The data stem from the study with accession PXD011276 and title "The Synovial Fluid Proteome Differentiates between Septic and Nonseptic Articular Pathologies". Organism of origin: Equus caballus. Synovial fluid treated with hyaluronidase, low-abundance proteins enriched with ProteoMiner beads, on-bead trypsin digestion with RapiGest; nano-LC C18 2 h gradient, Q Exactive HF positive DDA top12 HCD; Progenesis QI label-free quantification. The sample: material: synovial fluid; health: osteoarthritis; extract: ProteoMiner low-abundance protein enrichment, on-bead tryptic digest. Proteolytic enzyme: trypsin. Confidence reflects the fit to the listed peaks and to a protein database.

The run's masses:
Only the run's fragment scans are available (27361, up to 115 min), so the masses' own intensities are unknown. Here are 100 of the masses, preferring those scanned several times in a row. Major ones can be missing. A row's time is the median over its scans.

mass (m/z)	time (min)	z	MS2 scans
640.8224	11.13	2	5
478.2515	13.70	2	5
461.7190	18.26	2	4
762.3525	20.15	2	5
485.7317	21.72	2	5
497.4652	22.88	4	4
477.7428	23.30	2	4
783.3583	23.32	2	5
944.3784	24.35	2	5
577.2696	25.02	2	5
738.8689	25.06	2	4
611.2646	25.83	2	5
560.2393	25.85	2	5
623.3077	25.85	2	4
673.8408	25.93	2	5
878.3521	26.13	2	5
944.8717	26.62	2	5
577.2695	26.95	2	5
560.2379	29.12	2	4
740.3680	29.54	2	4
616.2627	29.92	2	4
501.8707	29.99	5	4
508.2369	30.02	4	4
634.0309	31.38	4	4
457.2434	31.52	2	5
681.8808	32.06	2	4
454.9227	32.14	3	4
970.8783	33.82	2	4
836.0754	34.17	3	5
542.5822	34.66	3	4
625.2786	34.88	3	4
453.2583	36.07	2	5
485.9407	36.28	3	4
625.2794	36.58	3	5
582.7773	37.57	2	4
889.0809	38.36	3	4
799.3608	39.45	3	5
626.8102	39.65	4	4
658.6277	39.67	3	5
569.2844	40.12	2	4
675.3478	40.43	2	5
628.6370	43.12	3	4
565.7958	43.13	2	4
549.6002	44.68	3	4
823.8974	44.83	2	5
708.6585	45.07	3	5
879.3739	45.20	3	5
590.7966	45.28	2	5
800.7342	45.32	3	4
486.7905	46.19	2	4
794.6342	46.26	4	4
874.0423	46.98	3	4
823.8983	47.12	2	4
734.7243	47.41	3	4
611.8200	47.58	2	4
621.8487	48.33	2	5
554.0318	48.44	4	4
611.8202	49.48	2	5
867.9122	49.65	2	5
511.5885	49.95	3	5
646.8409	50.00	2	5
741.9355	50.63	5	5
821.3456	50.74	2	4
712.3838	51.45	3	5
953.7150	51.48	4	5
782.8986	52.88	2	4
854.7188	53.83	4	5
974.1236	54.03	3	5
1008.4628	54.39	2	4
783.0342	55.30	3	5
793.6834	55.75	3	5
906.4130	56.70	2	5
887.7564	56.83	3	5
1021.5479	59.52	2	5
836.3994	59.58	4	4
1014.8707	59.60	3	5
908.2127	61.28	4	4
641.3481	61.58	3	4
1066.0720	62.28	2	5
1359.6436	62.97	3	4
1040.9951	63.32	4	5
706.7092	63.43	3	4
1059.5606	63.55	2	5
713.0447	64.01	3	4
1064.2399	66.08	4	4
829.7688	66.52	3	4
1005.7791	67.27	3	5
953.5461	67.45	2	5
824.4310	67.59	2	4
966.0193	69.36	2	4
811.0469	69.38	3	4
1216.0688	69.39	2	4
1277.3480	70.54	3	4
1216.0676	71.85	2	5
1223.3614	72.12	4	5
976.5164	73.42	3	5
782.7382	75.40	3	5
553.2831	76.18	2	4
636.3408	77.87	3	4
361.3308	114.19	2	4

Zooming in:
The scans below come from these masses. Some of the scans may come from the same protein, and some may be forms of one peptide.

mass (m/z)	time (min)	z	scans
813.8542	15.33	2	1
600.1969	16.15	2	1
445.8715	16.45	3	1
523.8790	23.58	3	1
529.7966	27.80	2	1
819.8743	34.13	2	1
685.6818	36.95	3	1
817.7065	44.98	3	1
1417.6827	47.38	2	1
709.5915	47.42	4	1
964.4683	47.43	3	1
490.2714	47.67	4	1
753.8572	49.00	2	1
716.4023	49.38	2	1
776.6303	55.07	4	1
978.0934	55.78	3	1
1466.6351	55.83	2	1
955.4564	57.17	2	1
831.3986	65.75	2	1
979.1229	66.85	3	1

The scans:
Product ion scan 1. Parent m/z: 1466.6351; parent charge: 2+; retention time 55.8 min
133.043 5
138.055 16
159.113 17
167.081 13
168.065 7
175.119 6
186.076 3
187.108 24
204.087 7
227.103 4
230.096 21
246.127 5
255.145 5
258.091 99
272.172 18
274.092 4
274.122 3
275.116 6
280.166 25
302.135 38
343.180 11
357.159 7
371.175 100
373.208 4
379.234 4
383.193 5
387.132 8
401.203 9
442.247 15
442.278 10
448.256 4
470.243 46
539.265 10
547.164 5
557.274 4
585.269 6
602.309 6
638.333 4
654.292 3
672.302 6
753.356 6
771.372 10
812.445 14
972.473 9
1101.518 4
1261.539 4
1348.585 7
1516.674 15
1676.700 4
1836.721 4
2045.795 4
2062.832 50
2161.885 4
Best candidate: SVDVPC[Carbamidomethyl]IVPEC[Carbamidomethyl]C[Carbamidomethyl]PASC[Carbamidomethyl]EC[Carbamidomethyl]PLC[Carbamidomethyl]GLPR
Certainty: confident
Protein: Ig-like domain-containing protein (H9GZV1)
Peak identities:
mz,ion
133.043,imm(C(cam))
159.113,a2
175.119,y1
187.108,b2
255.145,y2-17
272.172,y2
302.135,b3
357.159,int VPC[Carbamidomethyl]
371.175,int PC[Carbamidomethyl]I
373.208,a4
383.193,b4-18
387.132,int PEC[Carbamidomethyl]
401.203,b4
442.278,y4
470.243,int VPC[Carbamidomethyl]I
547.164,int PEC[Carbamidomethyl]C[Carbamidomethyl]
602.309,y5
638.333,int PLC[Carbamidomethyl]GLP
753.356,b7-18
771.372,b7
812.445,y7
972.473,y8
1101.518,y9
1261.539,y10
1348.585,y11
1516.674,y13
1676.700,y14
1836.721,y15
2045.795,y17-17
2062.832,y17
2161.885,y18

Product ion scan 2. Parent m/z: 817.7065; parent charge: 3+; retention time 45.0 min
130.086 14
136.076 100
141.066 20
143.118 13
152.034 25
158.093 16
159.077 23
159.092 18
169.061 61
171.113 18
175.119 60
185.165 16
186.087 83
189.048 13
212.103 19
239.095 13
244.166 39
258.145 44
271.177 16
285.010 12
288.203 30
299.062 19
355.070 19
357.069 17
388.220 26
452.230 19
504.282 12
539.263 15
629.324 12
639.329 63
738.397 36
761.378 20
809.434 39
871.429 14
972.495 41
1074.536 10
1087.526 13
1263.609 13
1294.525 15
Best candidate: GQESANSDRFSNADYAVGYMLR
Certainty: fairly confident
Protein: Chitinase-3-like protein 1 (CHI3L1, A0A3Q2LG11)
Peak identities:
mz,ion
136.076,imm(Y)
141.066,int SA-18
143.118,int AV-28
158.093,a2
159.077,int SA
169.061,b2-17
171.113,int AV
175.119,y1
186.087,b2
271.177,y2-17
288.203,y2
639.329,y5
738.397,y6
809.434,y7
972.495,y8
1087.526,y9

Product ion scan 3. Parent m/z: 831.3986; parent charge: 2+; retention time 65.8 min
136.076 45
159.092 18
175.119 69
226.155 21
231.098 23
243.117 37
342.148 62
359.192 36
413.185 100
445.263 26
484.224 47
Best candidate: C[Pyro-carbamidomethyl]VVAAFWADVDNRR
Certainty: tentative
Protein: Sushi, nidogen and EGF-like domain-containing protein 1 (SNED1, F6RXB8), if the peptide is right
Peak identities:
mz,ion
159.092,imm(W)
175.119,y1
342.148,b3
413.185,b4
445.263,y3
484.224,b5

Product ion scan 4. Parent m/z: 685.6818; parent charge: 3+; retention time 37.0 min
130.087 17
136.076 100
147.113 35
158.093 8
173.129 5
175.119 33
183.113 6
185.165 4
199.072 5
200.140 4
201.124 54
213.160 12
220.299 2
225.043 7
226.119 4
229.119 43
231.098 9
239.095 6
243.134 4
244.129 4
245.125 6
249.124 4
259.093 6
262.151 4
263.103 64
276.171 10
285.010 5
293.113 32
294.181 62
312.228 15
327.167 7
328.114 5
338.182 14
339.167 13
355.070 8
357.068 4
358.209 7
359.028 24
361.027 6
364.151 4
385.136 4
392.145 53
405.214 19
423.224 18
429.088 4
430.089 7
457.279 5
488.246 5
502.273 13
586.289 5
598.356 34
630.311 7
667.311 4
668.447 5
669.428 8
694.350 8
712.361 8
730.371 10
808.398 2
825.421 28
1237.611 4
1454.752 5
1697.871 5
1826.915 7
Best candidate: VEESGVSISWRPPEGQAAR
Certainty: fairly confident
Protein: Sushi, nidogen and EGF-like domain-containing protein 1 (SNED1, F6RXB8)
Peak identities:
mz,ion
158.093,y1-17
175.119,y1
201.124,a2
226.119,int SGV-18
229.119,b2
244.129,int SGV
502.273,y5
808.398,y8-17
825.421,y8
1237.611,y11-17
1454.752,y13
1697.871,y16
1826.915,y17

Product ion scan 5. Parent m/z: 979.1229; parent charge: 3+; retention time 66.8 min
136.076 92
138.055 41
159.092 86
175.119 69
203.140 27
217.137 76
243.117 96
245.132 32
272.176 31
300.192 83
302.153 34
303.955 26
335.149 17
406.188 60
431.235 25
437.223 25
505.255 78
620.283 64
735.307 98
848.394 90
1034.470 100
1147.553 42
Best candidate: MLGYSTGTAITSFGGGTGEIWLDDVAC[Carbamidomethyl]R
Certainty: fairly confident
Protein: Macrophage receptor with collagenous structure (MARCO, A0A3Q2I6Q7)
Peak identities:
mz,ion
136.076,imm(Y)
159.092,imm(W)
175.119,y1
217.137,a2
245.132,b2
302.153,b3
335.149,y2
406.188,y3
505.255,y4
620.283,y5
735.307,y6
848.394,y7
1034.470,y8
1147.553,y9

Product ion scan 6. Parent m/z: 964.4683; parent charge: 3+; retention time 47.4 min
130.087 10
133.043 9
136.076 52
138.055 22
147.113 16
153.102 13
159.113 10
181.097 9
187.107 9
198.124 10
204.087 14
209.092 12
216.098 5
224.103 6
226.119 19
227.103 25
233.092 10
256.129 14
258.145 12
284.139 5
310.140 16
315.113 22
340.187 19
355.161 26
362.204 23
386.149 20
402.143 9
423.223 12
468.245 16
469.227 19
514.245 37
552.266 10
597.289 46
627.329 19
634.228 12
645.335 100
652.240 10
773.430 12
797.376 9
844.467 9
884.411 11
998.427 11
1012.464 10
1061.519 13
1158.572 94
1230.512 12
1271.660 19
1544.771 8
Best candidate: [Carbamidomethyl]-APELEPSGC[Carbamidomethyl]YSVSSVLPGC[Carbamidomethyl]AKPWSQK
Certainty: tentative
Protein: Ig-like domain-containing protein (H9GZV1), if the peptide is right
Peak identities:
mz,ion
130.087,y1-17
133.043,imm(C(cam))
136.076,imm(Y)
147.113,y1
159.113,int SV-28
187.107,int SV
198.124,a2
209.092,int PE-18
216.098,int SQ
226.119,b2
227.103,int PE
258.145,y2-17
284.139,int PW
315.113,int PGC[Carbamidomethyl]
340.187,int PEL
355.161,b3
362.204,y3
386.149,int PGC[Carbamidomethyl]A
402.143,int PSGC[Carbamidomethyl]
468.245,b4
469.227,int PELE
514.245,int PGC[Carbamidomethyl]AK
597.289,b5
627.329,y5-18
645.335,y5
652.240,int PSGC[Carbamidomethyl]YS
773.430,y6
844.467,y7
998.427,b9
1061.519,y9
1158.572,y10
1230.512,b11-18
1271.660,y11

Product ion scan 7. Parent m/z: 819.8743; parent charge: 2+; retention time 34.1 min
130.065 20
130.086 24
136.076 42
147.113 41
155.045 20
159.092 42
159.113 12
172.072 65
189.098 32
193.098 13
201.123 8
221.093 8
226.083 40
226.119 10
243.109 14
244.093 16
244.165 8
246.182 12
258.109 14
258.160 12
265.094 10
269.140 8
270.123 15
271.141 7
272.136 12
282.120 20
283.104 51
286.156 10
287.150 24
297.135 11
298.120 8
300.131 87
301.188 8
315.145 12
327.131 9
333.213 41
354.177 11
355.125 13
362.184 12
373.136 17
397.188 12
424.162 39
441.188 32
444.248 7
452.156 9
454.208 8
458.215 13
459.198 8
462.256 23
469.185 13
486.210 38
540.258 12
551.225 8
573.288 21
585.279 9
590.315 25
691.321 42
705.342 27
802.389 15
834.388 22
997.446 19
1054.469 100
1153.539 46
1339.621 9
Best candidate: GNQWVGYEDQESVK
Certainty: confident
Protein: Chitinase-3-like protein 1 (CHI3L1, A0A3Q2LG11)
Peak identities:
mz,ion
130.086,y1-17
136.076,imm(Y)
147.113,y1
155.045,b2-17
159.092,imm(W)
172.072,b2
193.098,int GY-28
221.093,int GY
243.109,int NQ
244.093,int DQ
246.182,y2
258.109,int QE
258.160,int WV-28
272.136,a3
282.120,b3-18
283.104,b3-17
286.156,int WV
287.150,int QW-28
300.131,b3
315.145,int QW
333.213,y3
355.125,int EDQ-18
373.136,int EDQ
444.248,y4-18
458.215,a4
462.256,y4
469.185,b4-17
486.210,b4
573.288,y5-17
585.279,b5
590.315,y5
705.342,y6
834.388,y7
997.446,y8
1054.469,y9
1153.539,y10
1339.621,y11

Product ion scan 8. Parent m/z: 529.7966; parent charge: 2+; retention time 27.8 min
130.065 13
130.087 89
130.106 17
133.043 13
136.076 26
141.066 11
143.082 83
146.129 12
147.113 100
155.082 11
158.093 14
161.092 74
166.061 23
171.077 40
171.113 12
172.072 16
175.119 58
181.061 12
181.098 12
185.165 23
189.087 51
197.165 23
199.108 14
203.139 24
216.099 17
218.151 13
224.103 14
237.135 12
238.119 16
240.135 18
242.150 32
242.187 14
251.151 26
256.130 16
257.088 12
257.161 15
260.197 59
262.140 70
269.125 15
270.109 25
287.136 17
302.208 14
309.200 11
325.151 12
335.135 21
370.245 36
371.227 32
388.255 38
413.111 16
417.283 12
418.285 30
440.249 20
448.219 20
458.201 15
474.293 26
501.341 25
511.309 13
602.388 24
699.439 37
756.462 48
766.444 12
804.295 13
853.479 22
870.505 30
Best candidate: STNGPTIQLK
Certainty: confident
Protein: Osteomodulin (OMD, F6ZRQ3)
Peak identities:
mz,ion
130.087,y1-17
147.113,y1
161.092,a2
171.077,b2-18
189.087,b2
238.119,int GPT-18
242.187,y2-18
256.130,int GPT
260.197,y2
269.125,int NGP
370.245,y3-18
371.227,y3-17
388.255,y3
440.249,int PTIQ
501.341,y4
602.388,y5
699.439,y6
756.462,y7
853.479,y8-17
870.505,y8

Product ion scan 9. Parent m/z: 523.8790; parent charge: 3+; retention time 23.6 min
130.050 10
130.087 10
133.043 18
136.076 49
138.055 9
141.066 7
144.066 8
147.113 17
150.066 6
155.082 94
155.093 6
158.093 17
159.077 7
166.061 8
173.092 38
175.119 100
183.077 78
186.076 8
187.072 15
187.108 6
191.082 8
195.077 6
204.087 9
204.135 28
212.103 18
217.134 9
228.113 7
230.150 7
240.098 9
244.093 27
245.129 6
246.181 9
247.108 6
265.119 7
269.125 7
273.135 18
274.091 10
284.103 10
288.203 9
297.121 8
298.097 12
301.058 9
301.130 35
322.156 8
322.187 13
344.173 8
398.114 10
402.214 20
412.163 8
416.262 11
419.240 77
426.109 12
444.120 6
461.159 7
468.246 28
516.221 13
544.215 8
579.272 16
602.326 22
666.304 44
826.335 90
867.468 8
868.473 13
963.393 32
Best candidate: EAGGEYHC[Carbamidomethyl]SC[Carbamidomethyl]PFR
Certainty: confident
Protein: Sushi, nidogen and EGF-like domain-containing protein 1 (SNED1, F6RXB8)
Peak identities:
mz,ion
133.043,imm(C(cam))
136.076,imm(Y)
158.093,y1-17
159.077,int GE-28
173.092,a2
175.119,y1
183.077,b2-18
187.072,int GE
217.134,int PF-28
240.098,b3-18
244.093,int GGE
245.129,int PF
273.135,int YH-28
297.121,b4-18
298.097,int HC[Carbamidomethyl]
301.130,int YH
322.187,y2
402.214,y3-17
419.240,y3
461.159,int YHC[Carbamidomethyl]
579.272,y4
666.304,y5
826.335,y6
963.393,y7

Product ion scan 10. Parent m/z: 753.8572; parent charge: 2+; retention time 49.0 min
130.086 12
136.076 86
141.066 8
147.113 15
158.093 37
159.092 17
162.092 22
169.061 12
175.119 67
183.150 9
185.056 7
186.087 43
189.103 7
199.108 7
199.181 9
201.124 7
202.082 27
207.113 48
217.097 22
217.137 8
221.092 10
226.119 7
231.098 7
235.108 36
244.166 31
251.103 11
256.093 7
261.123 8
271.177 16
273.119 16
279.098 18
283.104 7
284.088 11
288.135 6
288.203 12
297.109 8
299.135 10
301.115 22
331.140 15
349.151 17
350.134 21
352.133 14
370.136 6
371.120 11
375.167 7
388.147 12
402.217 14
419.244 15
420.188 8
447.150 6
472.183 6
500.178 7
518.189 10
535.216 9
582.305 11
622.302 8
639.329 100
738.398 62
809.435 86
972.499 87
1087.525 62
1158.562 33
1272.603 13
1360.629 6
Compared with scan 2, this peptide measures about 944.40 Da lighter. The peaks in common include scan 2's y1, y2, y5, y6, y7, y8 and y9.
Best candidate: FSNADYAVGYMLR
Certainty: confident
Protein: Chitinase-3-like protein 1 (CHI3L1, A0A3Q2LG11)
Peak identities:
mz,ion
136.076,imm(Y)
158.093,y1-17
175.119,y1
186.087,int NA
202.082,int SN
207.113,a2
217.097,b2-18
221.092,int GY
235.108,b2
251.103,int DY-28
271.177,y2-17
273.119,int SNA
279.098,int DY
288.203,y2
301.115,int NAD
331.140,b3-18
349.151,b3
350.134,int ADY
352.133,int GYM
388.147,int SNAD
402.217,y3-17
419.244,y3
420.188,b4
518.189,b5-17
535.216,b5
582.305,y4
622.302,y5-17
639.329,y5
738.398,y6
809.435,y7
972.499,y8
1087.525,y9
1158.562,y10
1272.603,y11

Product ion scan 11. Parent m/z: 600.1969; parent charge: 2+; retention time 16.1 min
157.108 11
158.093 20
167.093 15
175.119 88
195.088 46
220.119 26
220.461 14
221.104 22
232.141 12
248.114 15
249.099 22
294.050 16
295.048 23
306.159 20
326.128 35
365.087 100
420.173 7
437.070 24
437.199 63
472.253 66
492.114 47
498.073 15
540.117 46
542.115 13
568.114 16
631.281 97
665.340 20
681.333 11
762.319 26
Best candidate: no confident match

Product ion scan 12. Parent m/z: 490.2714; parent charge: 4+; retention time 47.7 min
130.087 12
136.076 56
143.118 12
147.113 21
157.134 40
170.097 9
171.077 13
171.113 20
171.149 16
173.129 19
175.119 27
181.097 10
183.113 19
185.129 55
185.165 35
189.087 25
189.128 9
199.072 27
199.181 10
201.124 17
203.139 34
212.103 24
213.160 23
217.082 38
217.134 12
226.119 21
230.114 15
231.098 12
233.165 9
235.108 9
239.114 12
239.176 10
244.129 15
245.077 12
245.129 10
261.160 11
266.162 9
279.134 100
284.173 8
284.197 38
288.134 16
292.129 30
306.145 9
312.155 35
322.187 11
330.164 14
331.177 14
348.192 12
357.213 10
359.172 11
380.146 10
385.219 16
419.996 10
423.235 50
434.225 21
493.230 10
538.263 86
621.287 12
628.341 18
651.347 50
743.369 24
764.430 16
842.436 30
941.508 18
Best candidate: ISEYQLVALVVDKDTHK
Certainty: confident
Protein: Cadherin-5 (CDH5, F7AWA5)
Peak identities:
mz,ion
130.087,y1-17
136.076,imm(Y)
147.113,y1
173.129,a2
183.113,b2-18
201.124,b2
266.162,y2-18
284.173,y2
284.197,int LVA
312.155,b3-18
330.164,b3
380.146,int SEY
385.219,y3
493.230,b4
621.287,b5
628.341,y5
743.369,y6
842.436,y7
941.508,y8
Probable co-eluting peptide: ESLLDTFR/2 at m/z 490.76, with y1 175.119, b2 217.082, y2 322.187, y3 423.235, y4 538.263, y5 651.347, y6 764.430

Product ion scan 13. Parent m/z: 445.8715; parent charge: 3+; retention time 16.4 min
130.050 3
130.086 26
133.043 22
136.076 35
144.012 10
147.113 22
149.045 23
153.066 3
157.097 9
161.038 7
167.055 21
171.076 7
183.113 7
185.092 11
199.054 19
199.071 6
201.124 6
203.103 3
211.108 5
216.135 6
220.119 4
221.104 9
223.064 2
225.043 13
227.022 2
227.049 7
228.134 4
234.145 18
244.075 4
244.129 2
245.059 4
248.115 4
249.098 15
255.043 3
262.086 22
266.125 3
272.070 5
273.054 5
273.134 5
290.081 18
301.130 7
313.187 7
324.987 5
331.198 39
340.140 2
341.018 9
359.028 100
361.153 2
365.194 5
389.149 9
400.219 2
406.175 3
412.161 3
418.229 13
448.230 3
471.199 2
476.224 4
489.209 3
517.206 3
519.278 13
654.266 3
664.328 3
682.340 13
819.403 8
Best candidate: C[Carbamidomethyl]EVQHYTSPSK
Certainty: confident
Protein: Ig-like domain-containing protein (H9GZV1)
Peak identities:
mz,ion
130.086,y1-17
133.043,a1
136.076,imm(Y)
147.113,y1
157.097,y3-18(2+)
185.092,int SP
216.135,y2-18
228.134,int VQ
234.145,y2
262.086,a2
266.125,int QH
272.070,b2-18
273.134,int HY-28
290.081,b2
301.130,int HY
313.187,y3-18
331.198,y3
361.153,a3
365.194,int VQH
389.149,b3
400.219,y4-18
418.229,y4
489.209,a4
517.206,b4
519.278,y5
654.266,b5
664.328,y6-18
682.340,y6
819.403,y7

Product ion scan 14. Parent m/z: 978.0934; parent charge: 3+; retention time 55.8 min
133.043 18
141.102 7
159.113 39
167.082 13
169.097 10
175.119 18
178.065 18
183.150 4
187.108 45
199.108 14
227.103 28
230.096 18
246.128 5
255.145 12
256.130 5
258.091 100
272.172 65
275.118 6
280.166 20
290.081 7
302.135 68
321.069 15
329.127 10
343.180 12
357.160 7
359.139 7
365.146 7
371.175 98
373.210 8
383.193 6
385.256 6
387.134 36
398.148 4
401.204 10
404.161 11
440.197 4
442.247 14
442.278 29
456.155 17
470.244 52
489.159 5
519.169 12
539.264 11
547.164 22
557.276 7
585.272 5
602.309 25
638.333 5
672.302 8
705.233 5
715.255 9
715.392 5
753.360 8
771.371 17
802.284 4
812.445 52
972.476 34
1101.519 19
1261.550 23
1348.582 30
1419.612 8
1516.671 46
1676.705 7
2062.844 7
Same neutral mass as scan 1, at another charge and at about the same time. The peaks in common include that scan's y7, y8, y9, y10, y11, y13, y14 and y17.
Best candidate: SVDVPC[Carbamidomethyl]IVPEC[Carbamidomethyl]C[Carbamidomethyl]PASC[Carbamidomethyl]EC[Carbamidomethyl]PLC[Carbamidomethyl]GLPR
Certainty: confident
Protein: Ig-like domain-containing protein (H9GZV1)
Peak identities:
mz,ion
133.043,imm(C(cam))
159.113,a2
169.097,b2-18
175.119,y1
187.108,b2
199.108,int PE-28
227.103,int PE
230.096,int PC[Carbamidomethyl]-28
255.145,y2-17
256.130,int PAS
258.091,int PC[Carbamidomethyl]
272.172,y2
290.081,int EC[Carbamidomethyl]
302.135,b3
321.069,int C[Carbamidomethyl]C[Carbamidomethyl]
329.127,int C[Carbamidomethyl]PA
357.160,int VPC[Carbamidomethyl]
371.175,int PC[Carbamidomethyl]I
373.210,a4
383.193,b4-18
385.256,y3
387.134,int PEC[Carbamidomethyl]
401.204,b4
442.278,y4
470.244,int VPC[Carbamidomethyl]I
489.159,int C[Carbamidomethyl]C[Carbamidomethyl]PA
547.164,int PEC[Carbamidomethyl]C[Carbamidomethyl]
602.309,y5
638.333,int PLC[Carbamidomethyl]GLP
705.233,int PASC[Carbamidomethyl]EC[Carbamidomethyl]
715.255,int PEC[Carbamidomethyl]C[Carbamidomethyl]PA
715.392,y6
753.360,b7-18
771.371,b7
812.445,y7
972.476,y8
1101.519,y9
1261.550,y10
1348.582,y11
1419.612,y12
1516.671,y13
1676.705,y14
2062.844,y17

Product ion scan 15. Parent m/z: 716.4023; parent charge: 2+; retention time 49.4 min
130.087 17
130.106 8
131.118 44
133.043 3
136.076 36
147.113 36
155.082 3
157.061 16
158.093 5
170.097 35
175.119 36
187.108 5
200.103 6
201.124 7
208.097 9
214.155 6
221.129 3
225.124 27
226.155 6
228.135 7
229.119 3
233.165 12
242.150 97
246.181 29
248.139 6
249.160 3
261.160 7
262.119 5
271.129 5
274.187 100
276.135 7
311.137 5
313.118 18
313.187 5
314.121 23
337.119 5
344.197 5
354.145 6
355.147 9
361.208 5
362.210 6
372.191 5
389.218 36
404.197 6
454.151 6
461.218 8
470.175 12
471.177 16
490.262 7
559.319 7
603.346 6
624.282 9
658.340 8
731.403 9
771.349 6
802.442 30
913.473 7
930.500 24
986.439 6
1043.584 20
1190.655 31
Best candidate: LQFLQAQLTDVR
Certainty: confident
Protein: Macrophage receptor with collagenous structure (MARCO, A0A3Q2I6Q7)
Peak identities:
mz,ion
158.093,y1-17
175.119,y1
200.103,int QA
214.155,a2
225.124,b2-17
233.165,int FL-28
242.150,b2
248.139,int QF-28
261.160,int FL
274.187,y2
276.135,int QF
313.187,int LQA
372.191,b3-17
389.218,b3
490.262,y4
603.346,y5
731.403,y6
802.442,y7
913.473,y8-17
930.500,y8
1043.584,b9
1190.655,y10
Probable co-eluting peptide: TDKELAVQYLNTFYGC[Carbamidomethyl]PK/3 at m/z 716.36, with y1 147.113, y3 404.197, y4 461.218, y5 624.282, b6 658.340, y6 771.349, y8 986.439

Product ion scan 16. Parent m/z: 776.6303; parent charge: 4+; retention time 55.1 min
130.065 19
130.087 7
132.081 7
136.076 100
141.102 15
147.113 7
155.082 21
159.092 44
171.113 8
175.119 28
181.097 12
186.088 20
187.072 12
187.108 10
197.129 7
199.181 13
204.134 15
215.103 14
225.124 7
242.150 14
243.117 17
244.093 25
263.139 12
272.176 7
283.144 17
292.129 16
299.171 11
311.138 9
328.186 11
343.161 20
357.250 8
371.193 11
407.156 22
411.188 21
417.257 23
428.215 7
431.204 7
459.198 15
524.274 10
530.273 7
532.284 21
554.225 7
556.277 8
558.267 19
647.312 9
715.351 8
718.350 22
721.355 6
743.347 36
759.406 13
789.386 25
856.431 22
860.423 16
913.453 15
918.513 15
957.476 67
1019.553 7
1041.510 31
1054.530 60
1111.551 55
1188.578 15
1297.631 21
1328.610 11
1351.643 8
Best candidate: FSSHVGGALGQFYQDVLWGPPAAADDNKR
Certainty: confident
Protein: Inter-alpha-trypsin inhibitor heavy chain 4 (ITIH4, A0A3Q2H3F6)
Peak identities:
mz,ion
136.076,imm(Y)
155.082,int GP
159.092,imm(W)
171.113,int LG
175.119,y1
186.088,int GQ
187.072,int AD
187.108,int DV-28
215.103,int DV
242.150,int GAL
244.093,int QD
283.144,int FY-28
292.129,int YQ
299.171,int LGQ
311.138,int FY
328.186,int DVL
343.161,int QDV
407.156,int YQD
417.257,y3
431.204,a4
459.198,b4
530.273,a5
532.284,y4
554.225,int FYQD
556.277,y11(2+)
558.267,b5
647.312,y5
715.351,a8
718.350,y6
743.347,b8
789.386,y7
856.431,b9
860.423,y8
913.453,b10
957.476,y9
1041.510,b11
1054.530,y10
1111.551,y11
1188.578,b12
1297.631,y12
1351.643,b13

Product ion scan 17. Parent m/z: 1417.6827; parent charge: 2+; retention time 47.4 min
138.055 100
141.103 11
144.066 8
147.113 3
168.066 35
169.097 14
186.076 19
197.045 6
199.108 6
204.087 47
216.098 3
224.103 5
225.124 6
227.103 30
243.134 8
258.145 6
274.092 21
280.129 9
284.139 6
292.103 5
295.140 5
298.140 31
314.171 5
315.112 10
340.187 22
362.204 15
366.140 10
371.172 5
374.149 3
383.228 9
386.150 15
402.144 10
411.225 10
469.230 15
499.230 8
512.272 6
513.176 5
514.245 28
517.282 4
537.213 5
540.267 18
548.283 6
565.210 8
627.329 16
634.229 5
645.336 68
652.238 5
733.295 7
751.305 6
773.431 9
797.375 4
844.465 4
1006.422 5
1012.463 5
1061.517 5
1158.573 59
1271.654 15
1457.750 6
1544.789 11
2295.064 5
Best candidate: APELEPSGC[Carbamidomethyl]YSVSSVLPGC[Carbamidomethyl]AKPWSQK
Certainty: confident
Protein: Ig-like domain-containing protein (H9GZV1)
Peak identities:
mz,ion
141.103,a2
147.113,y1
169.097,b2
258.145,y2-17
280.129,b3-18
298.140,b3
315.112,int PGC[Carbamidomethyl]
340.187,int PEL
362.204,y3
371.172,int PWS
383.228,a4
386.150,int PGC[Carbamidomethyl]A
402.144,int PSGC[Carbamidomethyl]
411.225,b4
469.230,int PELE
499.230,int PWSQ
512.272,a5
514.245,int PGC[Carbamidomethyl]AK
540.267,b5
548.283,y4
565.210,int PSGC[Carbamidomethyl]Y
627.329,y5-18
645.336,y5
652.238,int PSGC[Carbamidomethyl]YS
773.431,y6
844.465,y7
1061.517,y9
1158.573,y10
1271.654,y11
1457.750,y13
1544.789,y14

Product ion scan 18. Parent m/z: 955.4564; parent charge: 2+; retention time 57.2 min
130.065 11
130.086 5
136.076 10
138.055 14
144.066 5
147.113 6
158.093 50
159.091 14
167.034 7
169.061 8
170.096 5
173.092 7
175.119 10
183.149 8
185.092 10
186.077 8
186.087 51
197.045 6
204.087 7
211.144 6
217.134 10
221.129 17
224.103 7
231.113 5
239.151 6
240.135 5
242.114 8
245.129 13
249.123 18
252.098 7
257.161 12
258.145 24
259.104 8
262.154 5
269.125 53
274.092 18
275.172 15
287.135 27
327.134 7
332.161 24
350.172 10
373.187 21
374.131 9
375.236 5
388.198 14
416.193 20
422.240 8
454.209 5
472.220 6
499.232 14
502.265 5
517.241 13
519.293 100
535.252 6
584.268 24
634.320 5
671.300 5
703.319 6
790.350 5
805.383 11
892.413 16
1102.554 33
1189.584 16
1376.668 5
Best candidate: [Carbamidomethyl]-GATFTWSPLSGNDPFQK
Certainty: leaning
Protein: Ig-like domain-containing protein (H9GZV1), if the peptide is right
Peak identities:
mz,ion
130.086,y1-17
147.113,y1
158.093,a2
159.091,imm(W)
173.092,int AT
183.149,int PL-28
185.092,int SP
186.087,b2
211.144,int PL
217.134,int PF-28
221.129,int TF-28
231.113,int TF-18
245.129,int PF
249.123,int TF
257.161,y2-18
258.145,y2-17
259.104,int SGN
269.125,b3-18
275.172,y2
287.135,b3
332.161,int TFT-18
350.172,int TFT
373.187,int PFQ
374.131,int SGND
416.193,b4-18
422.240,y3
472.220,int TWSP
502.265,y4-17
517.241,b5-18
519.293,y4
535.252,b5
584.268,int PLSGND
634.320,y5
703.319,b6-18
790.350,b7-18
805.383,y7
892.413,y8
1102.554,y10
1189.584,y11

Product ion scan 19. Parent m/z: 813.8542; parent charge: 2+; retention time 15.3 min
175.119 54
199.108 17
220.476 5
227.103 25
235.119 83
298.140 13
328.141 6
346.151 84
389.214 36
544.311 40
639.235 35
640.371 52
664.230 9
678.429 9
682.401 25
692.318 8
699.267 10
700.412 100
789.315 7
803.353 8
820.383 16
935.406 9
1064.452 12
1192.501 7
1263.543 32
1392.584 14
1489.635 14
Best candidate: HPEAQEDQSTDVDR
Certainty: confident
Protein: Sushi, nidogen and EGF-like domain-containing protein 1 (SNED1, F6RXB8)
Peak identities:
mz,ion
175.119,y1
199.108,int PE-28
227.103,int PE
235.119,b2
298.140,int PEA
346.151,b3-18
389.214,y3
692.318,y6
789.315,b7-18
803.353,y7-17
820.383,y7
935.406,y8
1064.452,y9
1192.501,y10
1263.543,y11
1392.584,y12
1489.635,y13

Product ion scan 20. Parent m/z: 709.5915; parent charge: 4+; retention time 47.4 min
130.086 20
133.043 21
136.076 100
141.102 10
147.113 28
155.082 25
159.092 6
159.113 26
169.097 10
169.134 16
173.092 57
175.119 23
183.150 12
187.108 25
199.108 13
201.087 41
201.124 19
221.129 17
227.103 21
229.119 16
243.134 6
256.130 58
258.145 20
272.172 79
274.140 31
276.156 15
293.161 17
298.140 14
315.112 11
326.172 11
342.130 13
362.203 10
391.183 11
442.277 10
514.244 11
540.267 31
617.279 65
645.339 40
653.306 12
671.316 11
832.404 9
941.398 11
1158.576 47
Best candidate: APELEPSGC[Carbamidomethyl]YSVSSVLPGC[Carbamidomethyl]AKPWSQK with an M+1 precursor
Certainty: fairly confident
Protein: Ig-like domain-containing protein (H9GZV1)
Peak identities:
mz,ion
130.086,y1-17
133.043,imm(C(cam))
136.076,imm(Y)
141.102,a2
147.113,y1
159.092,imm(W)
169.097,b2
173.092,y3-17(2+)
256.130,int SVS-18
258.145,y2-17
274.140,int SVS
298.140,b3
315.112,int PGC[Carbamidomethyl]
362.203,y3
514.244,int PGC[Carbamidomethyl]AK
540.267,b5
645.339,y5
941.398,b9
1158.576,y10

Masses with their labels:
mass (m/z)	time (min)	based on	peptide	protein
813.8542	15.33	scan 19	HPEAQEDQSTDVDR	SNED1
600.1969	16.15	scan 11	unknown	-
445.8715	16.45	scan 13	C[Carbamidomethyl]EVQHYTSPSK	Ig-like domain-containing protein (H9GZV1)
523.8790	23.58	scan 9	EAGGEYHC[Carbamidomethyl]SC[Carbamidomethyl]PFR	SNED1
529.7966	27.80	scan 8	STNGPTIQLK	OMD
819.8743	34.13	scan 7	GNQWVGYEDQESVK	CHI3L1
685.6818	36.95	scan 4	VEESGVSISWRPPEGQAAR	SNED1
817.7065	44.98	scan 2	GQESANSDRFSNADYAVGYMLR	CHI3L1
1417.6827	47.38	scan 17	APELEPSGC[Carbamidomethyl]YSVSSVLPGC[Carbamidomethyl]AKPWSQK	Ig-like domain-containing protein (H9GZV1)
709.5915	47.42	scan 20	APELEPSGC[Carbamidomethyl]YSVSSVLPGC[Carbamidomethyl]AKPWSQK with an M+1 precursor	Ig-like domain-containing protein (H9GZV1)
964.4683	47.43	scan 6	[Carbamidomethyl]-APELEPSGC[Carbamidomethyl]YSVSSVLPGC[Carbamidomethyl]AKPWSQK (only a guess)	Ig-like domain-containing protein (H9GZV1), if the peptide is right
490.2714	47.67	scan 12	ISEYQLVALVVDKDTHK	CDH5
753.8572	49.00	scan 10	FSNADYAVGYMLR	CHI3L1
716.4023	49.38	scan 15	LQFLQAQLTDVR	MARCO
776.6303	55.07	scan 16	FSSHVGGALGQFYQDVLWGPPAAADDNKR	ITIH4
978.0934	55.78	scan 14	SVDVPC[Carbamidomethyl]IVPEC[Carbamidomethyl]C[Carbamidomethyl]PASC[Carbamidomethyl]EC[Carbamidomethyl]PLC[Carbamidomethyl]GLPR	Ig-like domain-containing protein (H9GZV1)
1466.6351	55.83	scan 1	SVDVPC[Carbamidomethyl]IVPEC[Carbamidomethyl]C[Carbamidomethyl]PASC[Carbamidomethyl]EC[Carbamidomethyl]PLC[Carbamidomethyl]GLPR	Ig-like domain-containing protein (H9GZV1)
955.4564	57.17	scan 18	[Carbamidomethyl]-GATFTWSPLSGNDPFQK (uncertain)	Ig-like domain-containing protein (H9GZV1), if the peptide is right
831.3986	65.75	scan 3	C[Pyro-carbamidomethyl]VVAAFWADVDNRR (only a guess)	SNED1, if the peptide is right
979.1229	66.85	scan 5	MLGYSTGTAITSFGGGTGEIWLDDVAC[Carbamidomethyl]R	MARCO

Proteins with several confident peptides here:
- Scans 1, 13, 14, 17 and 20: 3 peptides of Ig-like domain-containing protein (H9GZV1). These scans cover residues 99-134 and 182-207 of its 362 residues. Scans 6 and 18 may belong here too.
- Scans 2, 7 and 10: 3 peptides of Chitinase-3-like protein 1 (CHI3L1, A0A3Q2LG11). These scans cover residues 229-250 and 326-339 of its 387 residues.
- Scans 4, 9 and 19: 3 peptides of Sushi, nidogen and EGF-like domain-containing protein 1 (SNED1, F6RXB8). These scans cover residues 604-616, 924-942 and 1051-1064 of its 1421 residues. Scan 3 may belong here too.
- Scans 5 and 15: 2 peptides of Macrophage receptor with collagenous structure (MARCO, A0A3Q2I6Q7). These scans cover residues 116-127 and 399-426 of its 456 residues.